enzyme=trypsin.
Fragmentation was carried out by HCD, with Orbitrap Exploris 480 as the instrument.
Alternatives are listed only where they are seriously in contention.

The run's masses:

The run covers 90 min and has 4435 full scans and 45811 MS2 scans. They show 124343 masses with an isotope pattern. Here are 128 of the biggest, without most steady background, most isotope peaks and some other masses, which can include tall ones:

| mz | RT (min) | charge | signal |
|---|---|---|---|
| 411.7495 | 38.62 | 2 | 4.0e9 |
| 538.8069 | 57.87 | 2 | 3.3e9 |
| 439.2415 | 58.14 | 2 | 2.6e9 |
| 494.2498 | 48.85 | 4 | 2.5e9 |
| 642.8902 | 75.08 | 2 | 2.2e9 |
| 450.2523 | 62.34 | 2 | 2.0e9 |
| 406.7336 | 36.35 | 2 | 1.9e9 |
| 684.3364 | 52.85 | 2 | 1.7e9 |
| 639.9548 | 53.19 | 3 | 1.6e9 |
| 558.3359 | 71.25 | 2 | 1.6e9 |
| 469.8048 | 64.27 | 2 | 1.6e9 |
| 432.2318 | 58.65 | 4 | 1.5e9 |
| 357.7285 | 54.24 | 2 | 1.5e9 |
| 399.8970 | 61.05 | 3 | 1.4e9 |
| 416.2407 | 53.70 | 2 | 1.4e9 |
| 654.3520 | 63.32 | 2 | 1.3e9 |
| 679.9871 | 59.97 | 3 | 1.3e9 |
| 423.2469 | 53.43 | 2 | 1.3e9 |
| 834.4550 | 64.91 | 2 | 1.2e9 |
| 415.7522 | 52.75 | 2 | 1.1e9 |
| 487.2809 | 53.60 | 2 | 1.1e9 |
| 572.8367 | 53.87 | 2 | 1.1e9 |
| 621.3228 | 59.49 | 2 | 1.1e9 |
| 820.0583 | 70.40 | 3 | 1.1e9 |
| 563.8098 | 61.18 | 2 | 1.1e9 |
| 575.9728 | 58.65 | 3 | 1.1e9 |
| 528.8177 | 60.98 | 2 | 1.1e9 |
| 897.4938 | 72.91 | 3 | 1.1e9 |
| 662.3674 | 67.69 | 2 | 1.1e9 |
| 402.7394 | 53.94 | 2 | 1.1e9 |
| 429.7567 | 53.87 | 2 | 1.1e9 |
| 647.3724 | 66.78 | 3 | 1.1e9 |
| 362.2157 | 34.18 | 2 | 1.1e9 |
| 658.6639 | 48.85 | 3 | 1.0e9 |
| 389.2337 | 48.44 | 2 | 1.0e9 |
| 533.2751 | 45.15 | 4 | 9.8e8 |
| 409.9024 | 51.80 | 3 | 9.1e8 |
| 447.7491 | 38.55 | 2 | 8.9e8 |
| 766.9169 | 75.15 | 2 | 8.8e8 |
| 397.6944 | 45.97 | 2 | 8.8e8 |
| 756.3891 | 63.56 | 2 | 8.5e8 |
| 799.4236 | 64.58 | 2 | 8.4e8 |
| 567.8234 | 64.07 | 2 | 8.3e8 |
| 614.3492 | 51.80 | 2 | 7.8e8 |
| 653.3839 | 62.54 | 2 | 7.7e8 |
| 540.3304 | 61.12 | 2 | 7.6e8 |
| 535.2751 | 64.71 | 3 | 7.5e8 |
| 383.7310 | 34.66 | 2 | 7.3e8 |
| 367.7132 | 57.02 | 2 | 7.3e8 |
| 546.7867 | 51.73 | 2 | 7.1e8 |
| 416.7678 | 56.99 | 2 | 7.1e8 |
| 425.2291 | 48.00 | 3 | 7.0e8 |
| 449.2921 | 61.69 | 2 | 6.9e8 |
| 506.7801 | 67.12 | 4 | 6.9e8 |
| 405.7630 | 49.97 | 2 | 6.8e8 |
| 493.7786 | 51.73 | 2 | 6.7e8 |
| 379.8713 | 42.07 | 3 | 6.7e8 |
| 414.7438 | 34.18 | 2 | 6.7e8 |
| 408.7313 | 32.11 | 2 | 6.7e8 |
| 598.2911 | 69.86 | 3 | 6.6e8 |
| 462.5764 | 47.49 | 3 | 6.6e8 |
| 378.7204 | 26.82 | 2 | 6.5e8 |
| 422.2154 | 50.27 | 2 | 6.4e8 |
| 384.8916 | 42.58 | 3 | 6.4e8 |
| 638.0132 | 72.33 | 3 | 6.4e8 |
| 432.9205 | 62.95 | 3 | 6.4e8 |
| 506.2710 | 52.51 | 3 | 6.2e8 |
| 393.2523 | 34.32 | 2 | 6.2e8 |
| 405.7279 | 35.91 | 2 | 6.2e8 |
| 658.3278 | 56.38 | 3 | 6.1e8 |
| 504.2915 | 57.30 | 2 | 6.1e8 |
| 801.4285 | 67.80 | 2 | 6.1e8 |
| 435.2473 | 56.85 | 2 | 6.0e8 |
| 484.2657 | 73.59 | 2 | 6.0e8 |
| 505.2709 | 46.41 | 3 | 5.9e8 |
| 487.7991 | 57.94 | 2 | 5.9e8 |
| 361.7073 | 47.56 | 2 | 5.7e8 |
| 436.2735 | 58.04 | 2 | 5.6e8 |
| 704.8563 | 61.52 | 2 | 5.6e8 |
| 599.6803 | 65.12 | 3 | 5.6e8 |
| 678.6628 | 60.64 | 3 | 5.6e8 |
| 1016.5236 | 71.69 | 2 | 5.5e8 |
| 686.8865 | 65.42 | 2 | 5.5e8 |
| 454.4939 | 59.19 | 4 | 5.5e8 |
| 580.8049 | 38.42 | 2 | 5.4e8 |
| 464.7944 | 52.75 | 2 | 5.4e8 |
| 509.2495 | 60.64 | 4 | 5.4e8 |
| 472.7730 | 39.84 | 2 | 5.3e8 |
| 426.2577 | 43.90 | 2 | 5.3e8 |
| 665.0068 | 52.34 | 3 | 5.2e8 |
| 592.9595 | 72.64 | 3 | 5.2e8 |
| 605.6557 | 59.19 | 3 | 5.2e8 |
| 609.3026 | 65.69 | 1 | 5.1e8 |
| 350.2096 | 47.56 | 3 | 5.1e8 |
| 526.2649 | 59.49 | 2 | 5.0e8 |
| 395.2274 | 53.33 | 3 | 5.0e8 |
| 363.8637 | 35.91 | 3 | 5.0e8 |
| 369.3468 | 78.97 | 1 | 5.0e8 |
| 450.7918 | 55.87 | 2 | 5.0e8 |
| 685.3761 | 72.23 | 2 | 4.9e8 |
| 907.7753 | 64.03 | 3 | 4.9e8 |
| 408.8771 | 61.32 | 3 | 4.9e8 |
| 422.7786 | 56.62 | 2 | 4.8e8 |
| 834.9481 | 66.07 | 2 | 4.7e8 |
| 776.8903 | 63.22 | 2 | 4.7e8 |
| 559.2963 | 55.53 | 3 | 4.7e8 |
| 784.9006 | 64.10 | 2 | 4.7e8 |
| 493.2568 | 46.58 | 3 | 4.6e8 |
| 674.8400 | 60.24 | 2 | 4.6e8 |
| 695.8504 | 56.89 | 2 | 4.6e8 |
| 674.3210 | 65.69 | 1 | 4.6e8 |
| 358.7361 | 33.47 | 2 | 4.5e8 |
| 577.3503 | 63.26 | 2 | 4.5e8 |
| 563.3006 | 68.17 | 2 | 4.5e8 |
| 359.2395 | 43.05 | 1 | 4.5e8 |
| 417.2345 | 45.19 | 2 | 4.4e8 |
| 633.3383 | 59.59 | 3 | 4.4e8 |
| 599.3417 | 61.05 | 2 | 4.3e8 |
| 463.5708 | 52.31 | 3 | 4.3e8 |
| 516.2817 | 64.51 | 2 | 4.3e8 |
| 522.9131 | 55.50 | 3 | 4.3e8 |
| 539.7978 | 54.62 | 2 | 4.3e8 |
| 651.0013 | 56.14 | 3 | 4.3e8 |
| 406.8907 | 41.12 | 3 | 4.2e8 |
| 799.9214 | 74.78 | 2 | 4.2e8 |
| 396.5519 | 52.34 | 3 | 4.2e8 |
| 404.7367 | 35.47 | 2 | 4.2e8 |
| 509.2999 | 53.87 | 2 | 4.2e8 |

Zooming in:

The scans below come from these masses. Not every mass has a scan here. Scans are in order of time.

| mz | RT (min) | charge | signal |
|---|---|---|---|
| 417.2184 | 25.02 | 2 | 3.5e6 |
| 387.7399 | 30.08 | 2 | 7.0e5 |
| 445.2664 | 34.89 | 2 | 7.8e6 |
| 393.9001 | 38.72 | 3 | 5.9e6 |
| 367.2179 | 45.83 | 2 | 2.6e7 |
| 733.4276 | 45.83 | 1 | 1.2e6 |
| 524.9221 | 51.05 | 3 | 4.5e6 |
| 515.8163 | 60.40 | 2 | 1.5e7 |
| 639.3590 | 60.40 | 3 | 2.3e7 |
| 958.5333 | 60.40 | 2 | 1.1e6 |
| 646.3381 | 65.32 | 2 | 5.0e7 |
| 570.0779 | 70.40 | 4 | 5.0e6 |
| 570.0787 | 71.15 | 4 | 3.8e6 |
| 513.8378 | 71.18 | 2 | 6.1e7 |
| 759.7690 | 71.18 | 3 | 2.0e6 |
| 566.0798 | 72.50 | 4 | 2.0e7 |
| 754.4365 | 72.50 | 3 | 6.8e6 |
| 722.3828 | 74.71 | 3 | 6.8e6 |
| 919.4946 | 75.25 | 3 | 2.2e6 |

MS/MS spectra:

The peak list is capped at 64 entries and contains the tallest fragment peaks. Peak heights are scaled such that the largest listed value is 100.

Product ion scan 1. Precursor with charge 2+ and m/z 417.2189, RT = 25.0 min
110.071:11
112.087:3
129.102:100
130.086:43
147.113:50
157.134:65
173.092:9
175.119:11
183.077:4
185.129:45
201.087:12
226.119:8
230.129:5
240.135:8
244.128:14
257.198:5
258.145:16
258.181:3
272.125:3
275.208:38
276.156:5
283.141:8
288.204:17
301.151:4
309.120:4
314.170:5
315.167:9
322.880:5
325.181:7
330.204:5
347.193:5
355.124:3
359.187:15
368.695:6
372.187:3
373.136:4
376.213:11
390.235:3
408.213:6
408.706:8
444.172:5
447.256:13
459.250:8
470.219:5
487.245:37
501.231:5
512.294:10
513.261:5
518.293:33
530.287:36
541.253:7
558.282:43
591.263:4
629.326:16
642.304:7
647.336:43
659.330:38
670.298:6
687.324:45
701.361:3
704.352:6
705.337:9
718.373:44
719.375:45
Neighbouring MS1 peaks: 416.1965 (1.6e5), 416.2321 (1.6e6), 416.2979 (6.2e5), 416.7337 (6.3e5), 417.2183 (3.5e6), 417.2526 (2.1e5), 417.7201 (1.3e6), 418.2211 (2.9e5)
Ranked matches: {"RAMQAEK": "95%"}
Assignments: 112.087 (R-NH3 immonium), 129.102 (y1-H2O), 130.086 (y1-NH3), 147.113 (y1), 244.128 (b4(2+)), 258.145 (y2-H2O), 276.156 (y2), 347.193 (y3), 359.187 (b3), 408.213 (p-H2O(2+)), 408.706 (p-NH3(2+)), 459.250 (a4), 470.219 (b4-NH3), 487.245 (b4), 530.287 (a5), 541.253 (b5-NH3), 558.282 (b5), 659.330 (a6), 670.298 (b6-NH3), 687.324 (b6)

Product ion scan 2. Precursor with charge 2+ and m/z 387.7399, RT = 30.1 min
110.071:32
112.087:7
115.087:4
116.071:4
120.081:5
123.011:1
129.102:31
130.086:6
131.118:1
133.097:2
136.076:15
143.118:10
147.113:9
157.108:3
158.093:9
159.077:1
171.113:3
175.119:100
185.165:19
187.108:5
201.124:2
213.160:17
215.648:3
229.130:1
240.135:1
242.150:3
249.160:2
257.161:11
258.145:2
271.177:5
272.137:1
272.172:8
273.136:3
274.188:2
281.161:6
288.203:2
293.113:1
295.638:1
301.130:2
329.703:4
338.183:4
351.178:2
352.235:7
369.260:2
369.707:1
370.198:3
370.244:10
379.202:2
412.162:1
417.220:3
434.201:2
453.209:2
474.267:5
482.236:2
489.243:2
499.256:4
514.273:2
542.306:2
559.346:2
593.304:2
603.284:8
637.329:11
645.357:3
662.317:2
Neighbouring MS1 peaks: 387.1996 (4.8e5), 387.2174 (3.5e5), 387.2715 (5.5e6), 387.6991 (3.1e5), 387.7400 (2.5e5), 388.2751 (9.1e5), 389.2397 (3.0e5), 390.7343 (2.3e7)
Ranked matches: unassigned

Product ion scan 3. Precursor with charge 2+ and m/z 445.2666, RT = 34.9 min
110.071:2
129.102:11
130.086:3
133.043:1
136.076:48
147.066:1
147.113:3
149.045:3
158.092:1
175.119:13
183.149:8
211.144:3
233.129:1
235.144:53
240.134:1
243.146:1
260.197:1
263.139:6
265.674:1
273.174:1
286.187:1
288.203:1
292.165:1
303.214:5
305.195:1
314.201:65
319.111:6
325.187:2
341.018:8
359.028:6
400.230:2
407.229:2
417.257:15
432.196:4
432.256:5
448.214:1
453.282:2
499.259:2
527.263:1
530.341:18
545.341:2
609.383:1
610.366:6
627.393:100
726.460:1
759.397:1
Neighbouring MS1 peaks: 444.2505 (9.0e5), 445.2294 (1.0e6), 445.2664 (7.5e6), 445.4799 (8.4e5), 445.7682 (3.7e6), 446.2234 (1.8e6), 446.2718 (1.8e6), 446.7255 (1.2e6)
Ranked matches: {"YVPLNKR": "99%"}
Assignments: 136.076 (Y immonium), 158.092 (y1-NH3), 175.119 (y1), 183.149 (int(PL-CO)), 211.144 (int(PL)), 235.144 (a2), 243.146 (int(NK)), 263.139 (b2), 265.674 (y4(2+)), 286.187 (y2-NH3), 303.214 (y2), 314.201 (y5(2+)), 325.187 (int(PLN)), 400.230 (y3-NH3), 417.257 (y3), 453.282 (int(PLNK)), 530.341 (y4), 610.366 (y5-NH3), 627.393 (y5), 726.460 (y6)

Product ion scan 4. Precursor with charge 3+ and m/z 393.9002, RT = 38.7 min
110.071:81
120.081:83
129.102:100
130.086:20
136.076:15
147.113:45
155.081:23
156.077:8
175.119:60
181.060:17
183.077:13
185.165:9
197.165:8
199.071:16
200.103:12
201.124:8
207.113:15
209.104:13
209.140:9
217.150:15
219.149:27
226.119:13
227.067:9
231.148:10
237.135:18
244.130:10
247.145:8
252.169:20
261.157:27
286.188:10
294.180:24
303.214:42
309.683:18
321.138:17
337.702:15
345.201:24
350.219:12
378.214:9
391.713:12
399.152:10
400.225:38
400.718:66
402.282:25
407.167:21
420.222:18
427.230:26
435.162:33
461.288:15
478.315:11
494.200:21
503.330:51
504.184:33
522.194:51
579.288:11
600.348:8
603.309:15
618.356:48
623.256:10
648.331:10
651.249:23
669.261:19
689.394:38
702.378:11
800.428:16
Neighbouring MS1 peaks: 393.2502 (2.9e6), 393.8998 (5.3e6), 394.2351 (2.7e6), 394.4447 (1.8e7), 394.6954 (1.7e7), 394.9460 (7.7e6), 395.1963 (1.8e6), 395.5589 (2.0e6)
Ranked matches: {"KVIHVNLDNK": "85%"}
Assignments: 110.071 (H immonium), 129.102 (y1-H2O), 130.086 (y1-NH3), 147.113 (y1), 231.148 (b4-NH3(2+)), 244.130 (y2-NH3), 261.157 (y2), 337.702 (b6-NH3(2+)), 420.222 (y7(2+)), 461.288 (b4-NH3), 478.315 (b4), 603.309 (y5), 702.378 (y6)
Likely also present: EDAHSFAQADTVKR [z=4] - 175.119 (y1), 303.214 (y2), 402.282 (y3), 503.330 (y4), 618.356 (y5), 689.394 (y6)

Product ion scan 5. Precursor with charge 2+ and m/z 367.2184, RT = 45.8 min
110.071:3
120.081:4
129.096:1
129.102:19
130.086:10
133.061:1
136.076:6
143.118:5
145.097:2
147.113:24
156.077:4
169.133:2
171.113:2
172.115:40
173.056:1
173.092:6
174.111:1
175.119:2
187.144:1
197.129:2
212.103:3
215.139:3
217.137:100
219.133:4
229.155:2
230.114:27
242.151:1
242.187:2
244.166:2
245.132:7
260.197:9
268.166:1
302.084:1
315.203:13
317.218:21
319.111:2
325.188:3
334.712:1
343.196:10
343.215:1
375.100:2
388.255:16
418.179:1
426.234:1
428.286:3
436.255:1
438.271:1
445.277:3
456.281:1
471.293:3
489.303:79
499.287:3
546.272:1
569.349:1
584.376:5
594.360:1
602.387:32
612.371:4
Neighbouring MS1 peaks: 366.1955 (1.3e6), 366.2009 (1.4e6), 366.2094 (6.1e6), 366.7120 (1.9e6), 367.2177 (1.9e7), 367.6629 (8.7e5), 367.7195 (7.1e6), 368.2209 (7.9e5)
Ranked matches: {"MITAGLK": "99%"}
Assignments: 129.102 (y1-H2O), 130.086 (y1-NH3), 143.118 (int(GL-CO)), 145.097 (int(TA-CO)), 147.113 (y1), 171.113 (int(GL)), 173.092 (int(TA)), 187.144 (int(IT-CO)), 197.129 (int(IT-H2O)), 212.103 (int(TAG-H2O)), 215.139 (int(IT)), 217.137 (a2), 230.114 (int(TAG)), 242.151 (int(AGL)), 242.187 (y2-H2O), 245.132 (b2), 260.197 (y2), 317.218 (y3), 343.196 (int(ITAG)), 388.255 (y4), 471.293 (y5-H2O), 489.303 (y5), 584.376 (y6-H2O), 602.387 (y6)

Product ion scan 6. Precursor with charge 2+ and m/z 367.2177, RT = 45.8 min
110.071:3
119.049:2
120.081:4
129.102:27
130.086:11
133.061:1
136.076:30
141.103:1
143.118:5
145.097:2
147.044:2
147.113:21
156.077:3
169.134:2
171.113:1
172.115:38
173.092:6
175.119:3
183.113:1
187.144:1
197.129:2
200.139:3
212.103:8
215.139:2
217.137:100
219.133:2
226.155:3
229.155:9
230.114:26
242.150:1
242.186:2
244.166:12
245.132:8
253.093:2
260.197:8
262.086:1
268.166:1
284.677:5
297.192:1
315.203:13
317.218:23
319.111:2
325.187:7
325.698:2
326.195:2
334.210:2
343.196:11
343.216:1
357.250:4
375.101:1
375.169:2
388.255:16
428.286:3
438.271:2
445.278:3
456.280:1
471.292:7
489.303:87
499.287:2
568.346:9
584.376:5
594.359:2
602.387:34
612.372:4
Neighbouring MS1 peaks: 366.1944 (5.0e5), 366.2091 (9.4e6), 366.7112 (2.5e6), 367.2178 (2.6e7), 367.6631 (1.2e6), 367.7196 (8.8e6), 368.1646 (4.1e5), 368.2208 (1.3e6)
Same precursor as scan 5 and at about the same time. Recurring here: scan 5's b2, y1, y2, y3, y4, y5 and y6.
Ranked matches: {"MITAGLK": "99%"}
Assignments: 129.102 (y1-H2O), 130.086 (y1-NH3), 143.118 (int(GL-CO)), 145.097 (int(TA-CO)), 147.113 (y1), 171.113 (int(GL)), 173.092 (int(TA)), 187.144 (int(IT-CO)), 197.129 (int(IT-H2O)), 212.103 (int(TAG-H2O)), 215.139 (int(IT)), 217.137 (a2), 230.114 (int(TAG)), 242.150 (int(AGL)), 242.186 (y2-H2O), 245.132 (b2), 260.197 (y2), 317.218 (y3), 343.196 (int(ITAG)), 388.255 (y4), 471.292 (y5-H2O), 489.303 (y5), 584.376 (y6-H2O), 602.387 (y6)

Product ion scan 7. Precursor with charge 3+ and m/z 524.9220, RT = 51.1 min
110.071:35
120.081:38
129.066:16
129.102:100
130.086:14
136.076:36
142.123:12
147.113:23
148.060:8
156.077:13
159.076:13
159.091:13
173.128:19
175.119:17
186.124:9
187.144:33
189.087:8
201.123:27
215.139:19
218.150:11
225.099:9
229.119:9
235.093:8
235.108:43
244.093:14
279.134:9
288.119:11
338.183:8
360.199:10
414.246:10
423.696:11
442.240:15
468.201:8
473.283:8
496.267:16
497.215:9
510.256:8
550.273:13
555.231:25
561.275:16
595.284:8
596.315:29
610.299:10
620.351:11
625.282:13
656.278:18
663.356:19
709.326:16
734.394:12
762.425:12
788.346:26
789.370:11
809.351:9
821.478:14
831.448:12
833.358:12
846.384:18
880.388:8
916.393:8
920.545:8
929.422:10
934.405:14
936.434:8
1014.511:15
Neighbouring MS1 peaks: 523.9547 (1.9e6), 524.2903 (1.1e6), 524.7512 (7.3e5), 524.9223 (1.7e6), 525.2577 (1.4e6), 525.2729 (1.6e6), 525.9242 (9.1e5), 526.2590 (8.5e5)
Ranked matches: {"RDGIPGPAMEEC(cam)IK": "90%"}
Assignments: 129.102 (y1-H2O), 130.086 (y1-NH3), 147.113 (y1), 156.077 (b3-H2O(2+)), 338.183 (b7-H2O(2+)), 414.246 (a4), 442.240 (b4), 596.315 (b6), 809.351 (y6), 880.388 (y7)

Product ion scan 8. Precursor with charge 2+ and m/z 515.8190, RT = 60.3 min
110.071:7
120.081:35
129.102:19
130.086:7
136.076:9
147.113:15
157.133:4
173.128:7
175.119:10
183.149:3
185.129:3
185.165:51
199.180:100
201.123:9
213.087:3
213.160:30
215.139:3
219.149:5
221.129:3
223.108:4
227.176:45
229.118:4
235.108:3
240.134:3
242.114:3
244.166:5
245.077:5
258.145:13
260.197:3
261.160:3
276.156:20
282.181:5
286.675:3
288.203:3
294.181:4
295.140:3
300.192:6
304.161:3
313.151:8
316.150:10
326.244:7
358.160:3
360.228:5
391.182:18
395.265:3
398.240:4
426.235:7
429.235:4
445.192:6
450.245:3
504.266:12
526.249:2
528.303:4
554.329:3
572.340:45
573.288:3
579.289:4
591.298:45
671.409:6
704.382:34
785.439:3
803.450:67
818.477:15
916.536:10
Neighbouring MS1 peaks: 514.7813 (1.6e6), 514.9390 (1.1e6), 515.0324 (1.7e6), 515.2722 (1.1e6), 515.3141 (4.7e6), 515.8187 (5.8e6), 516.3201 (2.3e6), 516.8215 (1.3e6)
Ranked matches: {"VIFVPGSALK": "90%"}
Assignments: 120.081 (F immonium), 129.102 (y1-H2O), 130.086 (y1-NH3), 147.113 (y1), 185.165 (a2), 213.160 (b2), 242.114 (int(PGS)), 260.197 (y2), 286.675 (y6(2+)), 313.151 (int(PGSA)), 360.228 (b3), 426.235 (int(PGSAL)), 554.329 (y6-H2O), 572.340 (y6), 671.409 (y7), 818.477 (y8)
Likely also present: IIVISLDEK [z=2] - 227.176 (b2), 276.156 (y2), 326.244 (b3), 391.182 (y3), 504.266 (y4), 591.298 (y5), 704.382 (y6), 803.450 (y7), 916.536 (y8)

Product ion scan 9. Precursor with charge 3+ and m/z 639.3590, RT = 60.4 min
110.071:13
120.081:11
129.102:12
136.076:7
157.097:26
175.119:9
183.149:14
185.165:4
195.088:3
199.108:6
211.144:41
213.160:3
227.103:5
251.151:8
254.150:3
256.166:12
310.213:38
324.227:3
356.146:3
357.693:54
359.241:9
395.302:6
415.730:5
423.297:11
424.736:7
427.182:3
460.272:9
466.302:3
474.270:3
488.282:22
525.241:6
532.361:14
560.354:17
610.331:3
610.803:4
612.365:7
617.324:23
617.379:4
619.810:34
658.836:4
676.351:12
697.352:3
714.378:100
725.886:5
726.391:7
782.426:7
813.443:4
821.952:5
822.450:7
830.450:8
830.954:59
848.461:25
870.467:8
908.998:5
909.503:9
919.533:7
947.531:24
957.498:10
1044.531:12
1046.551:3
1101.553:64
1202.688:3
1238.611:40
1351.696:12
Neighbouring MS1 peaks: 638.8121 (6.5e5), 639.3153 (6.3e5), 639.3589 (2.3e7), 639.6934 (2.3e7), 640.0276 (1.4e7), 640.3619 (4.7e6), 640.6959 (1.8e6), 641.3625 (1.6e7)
Ranked matches: {"VGVPLVLHGSSGVPEEALR": "99%"}
Assignments: 110.071 (H immonium), 129.102 (a2), 157.097 (b2), 175.119 (y1), 183.149 (int(PL-CO)), 185.165 (int(LV-CO)), 195.088 (int(HG)), 199.108 (int(PE-CO)), 211.144 (int(PL)), 213.160 (int(LV)), 227.103 (int(PE)), 251.151 (int(LH)), 254.150 (int(GVP)), 256.166 (b3), 310.213 (int(VPL)), 356.146 (int(PEE)), 357.693 (y6(2+)), 359.241 (y3), 423.297 (int(PLVL)), 427.182 (int(PEEA)), 466.302 (b5), 488.282 (y4), 560.354 (int(PLVLH)), 610.803 (y12-H2O(2+)), 617.324 (y5), 617.379 (int(PLVLHG)), 619.810 (y12(2+)), 676.351 (y13(2+)), 697.352 (y6-NH3), 714.378 (y6), 725.886 (y14(2+)), 726.391 (y14(2+) iso1), 782.426 (y15(2+)), 813.443 (y7), 821.952 (y16-H2O(2+)), 822.450 (y16-H2O(2+) iso1), 830.954 (y16(2+)), 870.467 (y8), 908.998 (y18(2+)), 909.503 (y18(2+) iso1), 957.498 (y9), 1044.531 (y10), 1101.553 (y11), 1202.688 (b13), 1238.611 (y12), 1351.696 (y13)

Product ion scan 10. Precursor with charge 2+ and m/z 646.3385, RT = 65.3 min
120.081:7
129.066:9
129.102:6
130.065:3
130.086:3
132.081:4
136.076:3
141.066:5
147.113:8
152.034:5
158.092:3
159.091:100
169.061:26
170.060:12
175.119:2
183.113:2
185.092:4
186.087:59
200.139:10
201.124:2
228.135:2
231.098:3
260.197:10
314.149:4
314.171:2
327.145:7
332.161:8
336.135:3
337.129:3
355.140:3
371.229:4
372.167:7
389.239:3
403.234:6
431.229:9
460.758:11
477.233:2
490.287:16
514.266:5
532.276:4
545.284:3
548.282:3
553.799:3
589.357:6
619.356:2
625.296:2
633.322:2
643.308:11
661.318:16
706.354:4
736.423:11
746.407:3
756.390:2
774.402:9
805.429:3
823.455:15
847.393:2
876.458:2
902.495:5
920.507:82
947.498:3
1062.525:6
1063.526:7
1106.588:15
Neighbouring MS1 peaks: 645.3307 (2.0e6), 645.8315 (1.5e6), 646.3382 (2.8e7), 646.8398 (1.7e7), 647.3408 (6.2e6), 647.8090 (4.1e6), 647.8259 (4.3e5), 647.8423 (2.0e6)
Ranked matches: {"GQWPSFVTEIK": "99%"}
Assignments: 120.081 (F immonium), 129.102 (y1-H2O), 130.086 (y1-NH3), 147.113 (y1), 158.092 (a2), 159.091 (W immonium), 169.061 (b2-NH3), 183.113 (int(VT-H2O)), 185.092 (int(PS)), 186.087 (b2), 201.124 (int(VT)), 231.098 (int(TE)), 260.197 (y2), 314.149 (int(PSF-H2O)), 332.161 (int(PSF)), 355.140 (b3-NH3), 371.229 (y3-H2O), 372.167 (b3), 389.239 (y3), 431.229 (int(PSFV)), 460.758 (y8(2+)), 477.233 (int(FVTE)), 490.287 (y4), 532.276 (int(PSFVT)), 545.284 (y9-NH3(2+)), 553.799 (y9(2+)), 589.357 (y5), 661.318 (int(PSFVTE)), 736.423 (y6), 823.455 (y7), 902.495 (y8-H2O), 920.507 (y8), 1106.588 (y9)

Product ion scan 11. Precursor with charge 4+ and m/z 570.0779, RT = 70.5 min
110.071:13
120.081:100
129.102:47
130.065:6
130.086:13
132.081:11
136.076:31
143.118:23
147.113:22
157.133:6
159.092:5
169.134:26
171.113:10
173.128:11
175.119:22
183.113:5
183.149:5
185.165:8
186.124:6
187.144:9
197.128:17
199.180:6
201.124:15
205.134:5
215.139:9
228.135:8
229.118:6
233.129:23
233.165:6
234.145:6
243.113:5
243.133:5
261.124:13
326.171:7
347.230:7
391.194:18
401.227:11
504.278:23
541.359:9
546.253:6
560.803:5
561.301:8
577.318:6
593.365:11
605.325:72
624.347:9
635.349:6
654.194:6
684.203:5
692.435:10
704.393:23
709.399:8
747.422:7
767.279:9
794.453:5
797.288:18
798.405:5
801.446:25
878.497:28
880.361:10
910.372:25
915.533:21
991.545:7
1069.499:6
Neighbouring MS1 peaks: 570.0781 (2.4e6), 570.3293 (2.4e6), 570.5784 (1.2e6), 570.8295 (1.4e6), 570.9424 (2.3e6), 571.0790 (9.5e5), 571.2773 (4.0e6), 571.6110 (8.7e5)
Ranked matches: {"MKIGFIGLGIM(ox)GKPMSLNLLK": "85%"}
Assignments: 120.081 (F immonium), 129.102 (y1-H2O), 130.086 (y1-NH3), 147.113 (y1), 187.144 (y3(2+)), 228.135 (int(GLG)), 243.113 (b2-NH3), 401.227 (y7-NH3(2+)), 577.318 (b5), 624.347 (y11(2+)), 709.399 (y13(2+)), 747.422 (b7), 794.453 (y15(2+)), 801.446 (y7-NH3), 915.533 (y8)

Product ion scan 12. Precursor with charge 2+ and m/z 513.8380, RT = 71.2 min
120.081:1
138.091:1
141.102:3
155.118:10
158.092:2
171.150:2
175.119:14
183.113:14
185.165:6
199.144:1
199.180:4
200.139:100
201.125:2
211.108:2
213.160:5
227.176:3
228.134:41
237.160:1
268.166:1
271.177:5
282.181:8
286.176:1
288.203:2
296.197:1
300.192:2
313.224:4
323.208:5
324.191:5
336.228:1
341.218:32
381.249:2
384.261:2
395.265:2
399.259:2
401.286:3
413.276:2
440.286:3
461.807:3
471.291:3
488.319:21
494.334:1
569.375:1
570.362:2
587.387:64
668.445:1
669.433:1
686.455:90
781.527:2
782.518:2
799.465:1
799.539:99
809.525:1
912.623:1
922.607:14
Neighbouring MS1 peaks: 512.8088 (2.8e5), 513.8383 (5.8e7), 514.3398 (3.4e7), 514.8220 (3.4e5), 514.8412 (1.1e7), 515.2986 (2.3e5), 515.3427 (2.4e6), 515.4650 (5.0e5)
Ranked matches: {"NLLVVSLLR": "99%"}
Assignments: 158.092 (y1-NH3), 171.150 (int(VV-CO)), 175.119 (y1), 183.113 (int(SL-H2O)), 185.165 (int(LV-CO)), 199.144 (int(VV)), 199.180 (int(LL-CO)), 200.139 (a2), 201.125 (int(SL)), 211.108 (b2-NH3), 213.160 (int(LV)), 227.176 (int(LL)), 228.134 (b2), 268.166 (int(VVS-H2O)), 271.177 (y2-NH3), 282.181 (int(VSL-H2O)), 286.176 (int(VVS)), 288.203 (y2), 300.192 (int(VSL)), 313.224 (a3), 323.208 (b3-H2O), 324.191 (b3-NH3), 341.218 (b3), 384.261 (y3-NH3), 399.259 (int(LVVS)), 401.286 (y3), 413.276 (int(VSLL)), 440.286 (b4), 471.291 (y4-NH3), 488.319 (y4), 569.375 (y5-H2O), 570.362 (y5-NH3), 587.387 (y5), 668.445 (y6-H2O), 669.433 (y6-NH3), 686.455 (y6), 781.527 (y7-H2O), 782.518 (y7-NH3), 799.539 (y7), 912.623 (y8)

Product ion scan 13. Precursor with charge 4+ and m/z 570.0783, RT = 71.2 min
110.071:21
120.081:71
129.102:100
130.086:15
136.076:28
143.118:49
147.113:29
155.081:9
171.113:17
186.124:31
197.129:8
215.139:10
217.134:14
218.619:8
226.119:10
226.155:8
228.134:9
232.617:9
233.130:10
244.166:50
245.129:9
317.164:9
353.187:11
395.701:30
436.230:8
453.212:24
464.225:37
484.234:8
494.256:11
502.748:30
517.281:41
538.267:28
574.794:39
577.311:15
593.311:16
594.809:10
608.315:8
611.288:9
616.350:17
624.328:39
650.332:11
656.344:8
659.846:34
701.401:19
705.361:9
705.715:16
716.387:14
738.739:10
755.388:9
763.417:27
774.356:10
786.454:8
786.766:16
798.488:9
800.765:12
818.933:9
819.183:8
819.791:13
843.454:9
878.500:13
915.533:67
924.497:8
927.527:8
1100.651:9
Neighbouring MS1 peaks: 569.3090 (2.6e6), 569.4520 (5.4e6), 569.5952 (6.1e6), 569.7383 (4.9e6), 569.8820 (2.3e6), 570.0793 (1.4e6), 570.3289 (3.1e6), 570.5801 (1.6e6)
Ranked matches: {"M(ox)KIGFIGLGIMGKPMSLNLLK": "90%"}
Assignments: 120.081 (F immonium), 129.102 (y1-H2O), 130.086 (y1-NH3), 147.113 (y1), 228.134 (int(GLG)), 244.166 (y4(2+)), 317.164 (int(MGK)), 593.311 (b5), 616.350 (y11(2+)), 656.344 (int(PMSLNL)), 701.401 (y13(2+)), 763.417 (b7), 786.454 (y15(2+)), 915.533 (y8), 1100.651 (y10)

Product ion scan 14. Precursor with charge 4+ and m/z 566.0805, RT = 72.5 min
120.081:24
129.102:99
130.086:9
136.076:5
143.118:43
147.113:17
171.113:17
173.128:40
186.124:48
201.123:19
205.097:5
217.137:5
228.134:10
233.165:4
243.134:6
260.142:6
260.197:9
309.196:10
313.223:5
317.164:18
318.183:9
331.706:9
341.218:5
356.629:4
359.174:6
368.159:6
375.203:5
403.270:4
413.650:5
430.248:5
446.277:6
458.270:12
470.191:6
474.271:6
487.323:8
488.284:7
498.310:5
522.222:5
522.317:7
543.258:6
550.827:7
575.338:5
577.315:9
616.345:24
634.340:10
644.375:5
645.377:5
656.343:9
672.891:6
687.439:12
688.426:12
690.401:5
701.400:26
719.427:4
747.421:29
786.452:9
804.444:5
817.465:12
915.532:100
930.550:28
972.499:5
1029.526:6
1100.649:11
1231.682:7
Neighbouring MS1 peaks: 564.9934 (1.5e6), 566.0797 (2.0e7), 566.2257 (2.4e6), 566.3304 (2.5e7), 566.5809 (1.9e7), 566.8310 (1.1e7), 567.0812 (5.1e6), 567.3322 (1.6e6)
Against scan 11, this peptide measures about 15.99 Da lighter. Recurring here: scan 11's b5, b7, y1 and y8. Shifted by that mass, divided by the ion's charge: scan 11's y11(2+) to 616.345, y13(2+) to 701.400, y15(2+) to 786.452.
Ranked matches: {"MKIGFIGLGIMGKPMSLNLLK": "99%"}
Assignments: 120.081 (F immonium), 129.102 (y1-H2O), 130.086 (y1-NH3), 147.113 (y1), 228.134 (int(GLG)), 260.142 (b2), 260.197 (y2), 317.164 (int(MGK)), 318.183 (int(IGF)), 341.218 (int(LNL)), 359.174 (int(GIMG)), 375.203 (int(GFIG)), 430.248 (b4), 446.277 (int(KIGF)), 458.270 (y8(2+)), 487.323 (y4), 522.317 (y9(2+)), 543.258 (int(PMSLN)), 550.827 (y10(2+)), 577.315 (b5), 616.345 (y11(2+)), 656.343 (int(PMSLNL)), 672.891 (y12(2+)), 687.439 (y6), 690.401 (b6), 701.400 (y13(2+)), 719.427 (a7), 747.421 (b7), 786.452 (y15(2+)), 915.532 (y8), 1100.649 (y10), 1231.682 (y11)

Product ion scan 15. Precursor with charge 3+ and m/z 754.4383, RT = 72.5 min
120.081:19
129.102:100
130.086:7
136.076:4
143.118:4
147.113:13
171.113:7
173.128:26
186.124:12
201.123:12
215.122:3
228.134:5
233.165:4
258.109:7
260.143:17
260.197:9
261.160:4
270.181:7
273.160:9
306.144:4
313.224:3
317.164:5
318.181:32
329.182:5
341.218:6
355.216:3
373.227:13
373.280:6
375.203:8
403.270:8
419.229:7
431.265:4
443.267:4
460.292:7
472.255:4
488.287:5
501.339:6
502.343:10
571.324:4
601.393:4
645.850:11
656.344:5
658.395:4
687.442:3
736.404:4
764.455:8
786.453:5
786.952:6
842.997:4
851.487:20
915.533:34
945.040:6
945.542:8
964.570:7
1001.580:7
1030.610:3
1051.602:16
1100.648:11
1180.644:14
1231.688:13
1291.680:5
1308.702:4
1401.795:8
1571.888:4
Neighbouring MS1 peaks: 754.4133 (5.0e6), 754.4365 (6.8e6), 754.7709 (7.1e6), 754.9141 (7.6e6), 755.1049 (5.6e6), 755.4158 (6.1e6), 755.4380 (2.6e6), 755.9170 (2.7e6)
The same neutral mass as scan 14, in a different charge state and at about the same time. Recurring here: scan 14's b2, y1, y2, y6, y8, y10, y11 and y15(2+).
Ranked matches: {"MKIGFIGLGIMGKPMSLNLLK": "99%"}
Assignments: 120.081 (F immonium), 129.102 (y1-H2O), 130.086 (y1-NH3), 147.113 (y1), 228.134 (int(GLG)), 260.143 (b2), 260.197 (y2), 317.164 (int(MGK)), 318.181 (int(IGF)), 341.218 (int(LNL)), 355.216 (b3-H2O), 373.227 (b3), 373.280 (y3), 375.203 (int(GFIG)), 431.265 (int(IGFI)), 656.344 (int(PMSLNL)), 687.442 (y6), 786.453 (y15(2+)), 786.952 (y15(2+) iso1), 842.997 (y16(2+)), 915.533 (y8), 945.040 (y18(2+)), 945.542 (y18(2+) iso1), 1001.580 (y19(2+)), 1030.610 (b10), 1100.648 (y10), 1231.688 (y11), 1401.795 (y13), 1571.888 (y15)
Likely also present: SLQESLSYLDLLK [z=2] - 201.123 (b2), 329.182 (b3), 601.393 (y5), 764.455 (y6), 851.487 (y7), 964.570 (y8), 1051.602 (y9), 1180.644 (y10), 1308.702 (y11)

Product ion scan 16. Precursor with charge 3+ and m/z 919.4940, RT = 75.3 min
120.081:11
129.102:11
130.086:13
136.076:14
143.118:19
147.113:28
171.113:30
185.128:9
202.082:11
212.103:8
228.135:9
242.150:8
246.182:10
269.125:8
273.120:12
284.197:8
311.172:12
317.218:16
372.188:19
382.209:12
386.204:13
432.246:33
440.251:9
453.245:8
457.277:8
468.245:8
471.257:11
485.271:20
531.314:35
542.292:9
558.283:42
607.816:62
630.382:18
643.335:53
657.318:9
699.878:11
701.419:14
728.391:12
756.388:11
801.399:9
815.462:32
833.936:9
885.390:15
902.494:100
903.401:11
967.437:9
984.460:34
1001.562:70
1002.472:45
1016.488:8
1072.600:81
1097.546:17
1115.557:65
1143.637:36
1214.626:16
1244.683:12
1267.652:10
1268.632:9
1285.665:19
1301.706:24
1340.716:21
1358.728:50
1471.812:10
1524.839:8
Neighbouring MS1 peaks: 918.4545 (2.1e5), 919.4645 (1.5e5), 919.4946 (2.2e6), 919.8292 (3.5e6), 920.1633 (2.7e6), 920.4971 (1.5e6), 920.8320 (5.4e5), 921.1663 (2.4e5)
Ranked matches: {"VASNLTDDSVIVALGGTAAVSNAVVDAVK": "99%"}
Assignments: 129.102 (y1-H2O), 130.086 (y1-NH3), 143.118 (a2), 147.113 (y1), 171.113 (b2), 185.128 (int(AL)), 202.082 (int(SN)), 228.135 (int(NL)), 242.150 (int(ALG)), 246.182 (y2), 273.120 (int(ASN)), 284.197 (int(IVA)), 317.218 (y3), 372.188 (b4), 386.204 (int(ASNL)), 432.246 (y4), 457.277 (a5), 468.245 (b5-NH3), 485.271 (b5), 531.314 (y5), 630.382 (y6), 701.419 (y7), 815.462 (y8), 885.390 (b9-H2O), 902.494 (y9), 903.401 (b9), 984.460 (b10-H2O), 1001.562 (y10), 1002.472 (b10), 1072.600 (y11), 1097.546 (b11-H2O), 1115.557 (b11), 1143.637 (y12), 1214.626 (b12), 1244.683 (y13), 1267.652 (b13-H2O), 1268.632 (b13-NH3), 1285.665 (b13), 1301.706 (y14), 1340.716 (y15-H2O), 1358.728 (y15), 1471.812 (y16), 1524.839 (y17-H2O)

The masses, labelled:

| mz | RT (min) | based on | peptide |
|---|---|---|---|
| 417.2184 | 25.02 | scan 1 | RAMQAEK |
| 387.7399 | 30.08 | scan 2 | no label |
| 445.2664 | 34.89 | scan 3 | YVPLNKR |
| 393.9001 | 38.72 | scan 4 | KVIHVNLDNK |
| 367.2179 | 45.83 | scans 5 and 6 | MITAGLK |
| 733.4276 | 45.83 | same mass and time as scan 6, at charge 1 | MITAGLK |
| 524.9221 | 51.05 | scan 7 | RDGIPGPAMEEC(cam)IK |
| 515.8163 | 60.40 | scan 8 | VIFVPGSALK |
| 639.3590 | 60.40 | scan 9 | VGVPLVLHGSSGVPEEALR |
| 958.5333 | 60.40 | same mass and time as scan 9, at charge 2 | VGVPLVLHGSSGVPEEALR |
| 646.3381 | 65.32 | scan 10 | GQWPSFVTEIK |
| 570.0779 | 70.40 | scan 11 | MKIGFIGLGIM(ox)GKPMSLNLLK |
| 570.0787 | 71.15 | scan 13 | M(ox)KIGFIGLGIMGKPMSLNLLK |
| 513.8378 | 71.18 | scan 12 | NLLVVSLLR |
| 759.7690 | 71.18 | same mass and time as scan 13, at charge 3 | M(ox)KIGFIGLGIMGKPMSLNLLK |
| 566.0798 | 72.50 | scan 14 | MKIGFIGLGIMGKPMSLNLLK |
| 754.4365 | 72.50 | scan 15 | MKIGFIGLGIMGKPMSLNLLK |
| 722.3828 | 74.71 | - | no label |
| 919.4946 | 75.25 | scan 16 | VASNLTDDSVIVALGGTAAVSNAVVDAVK |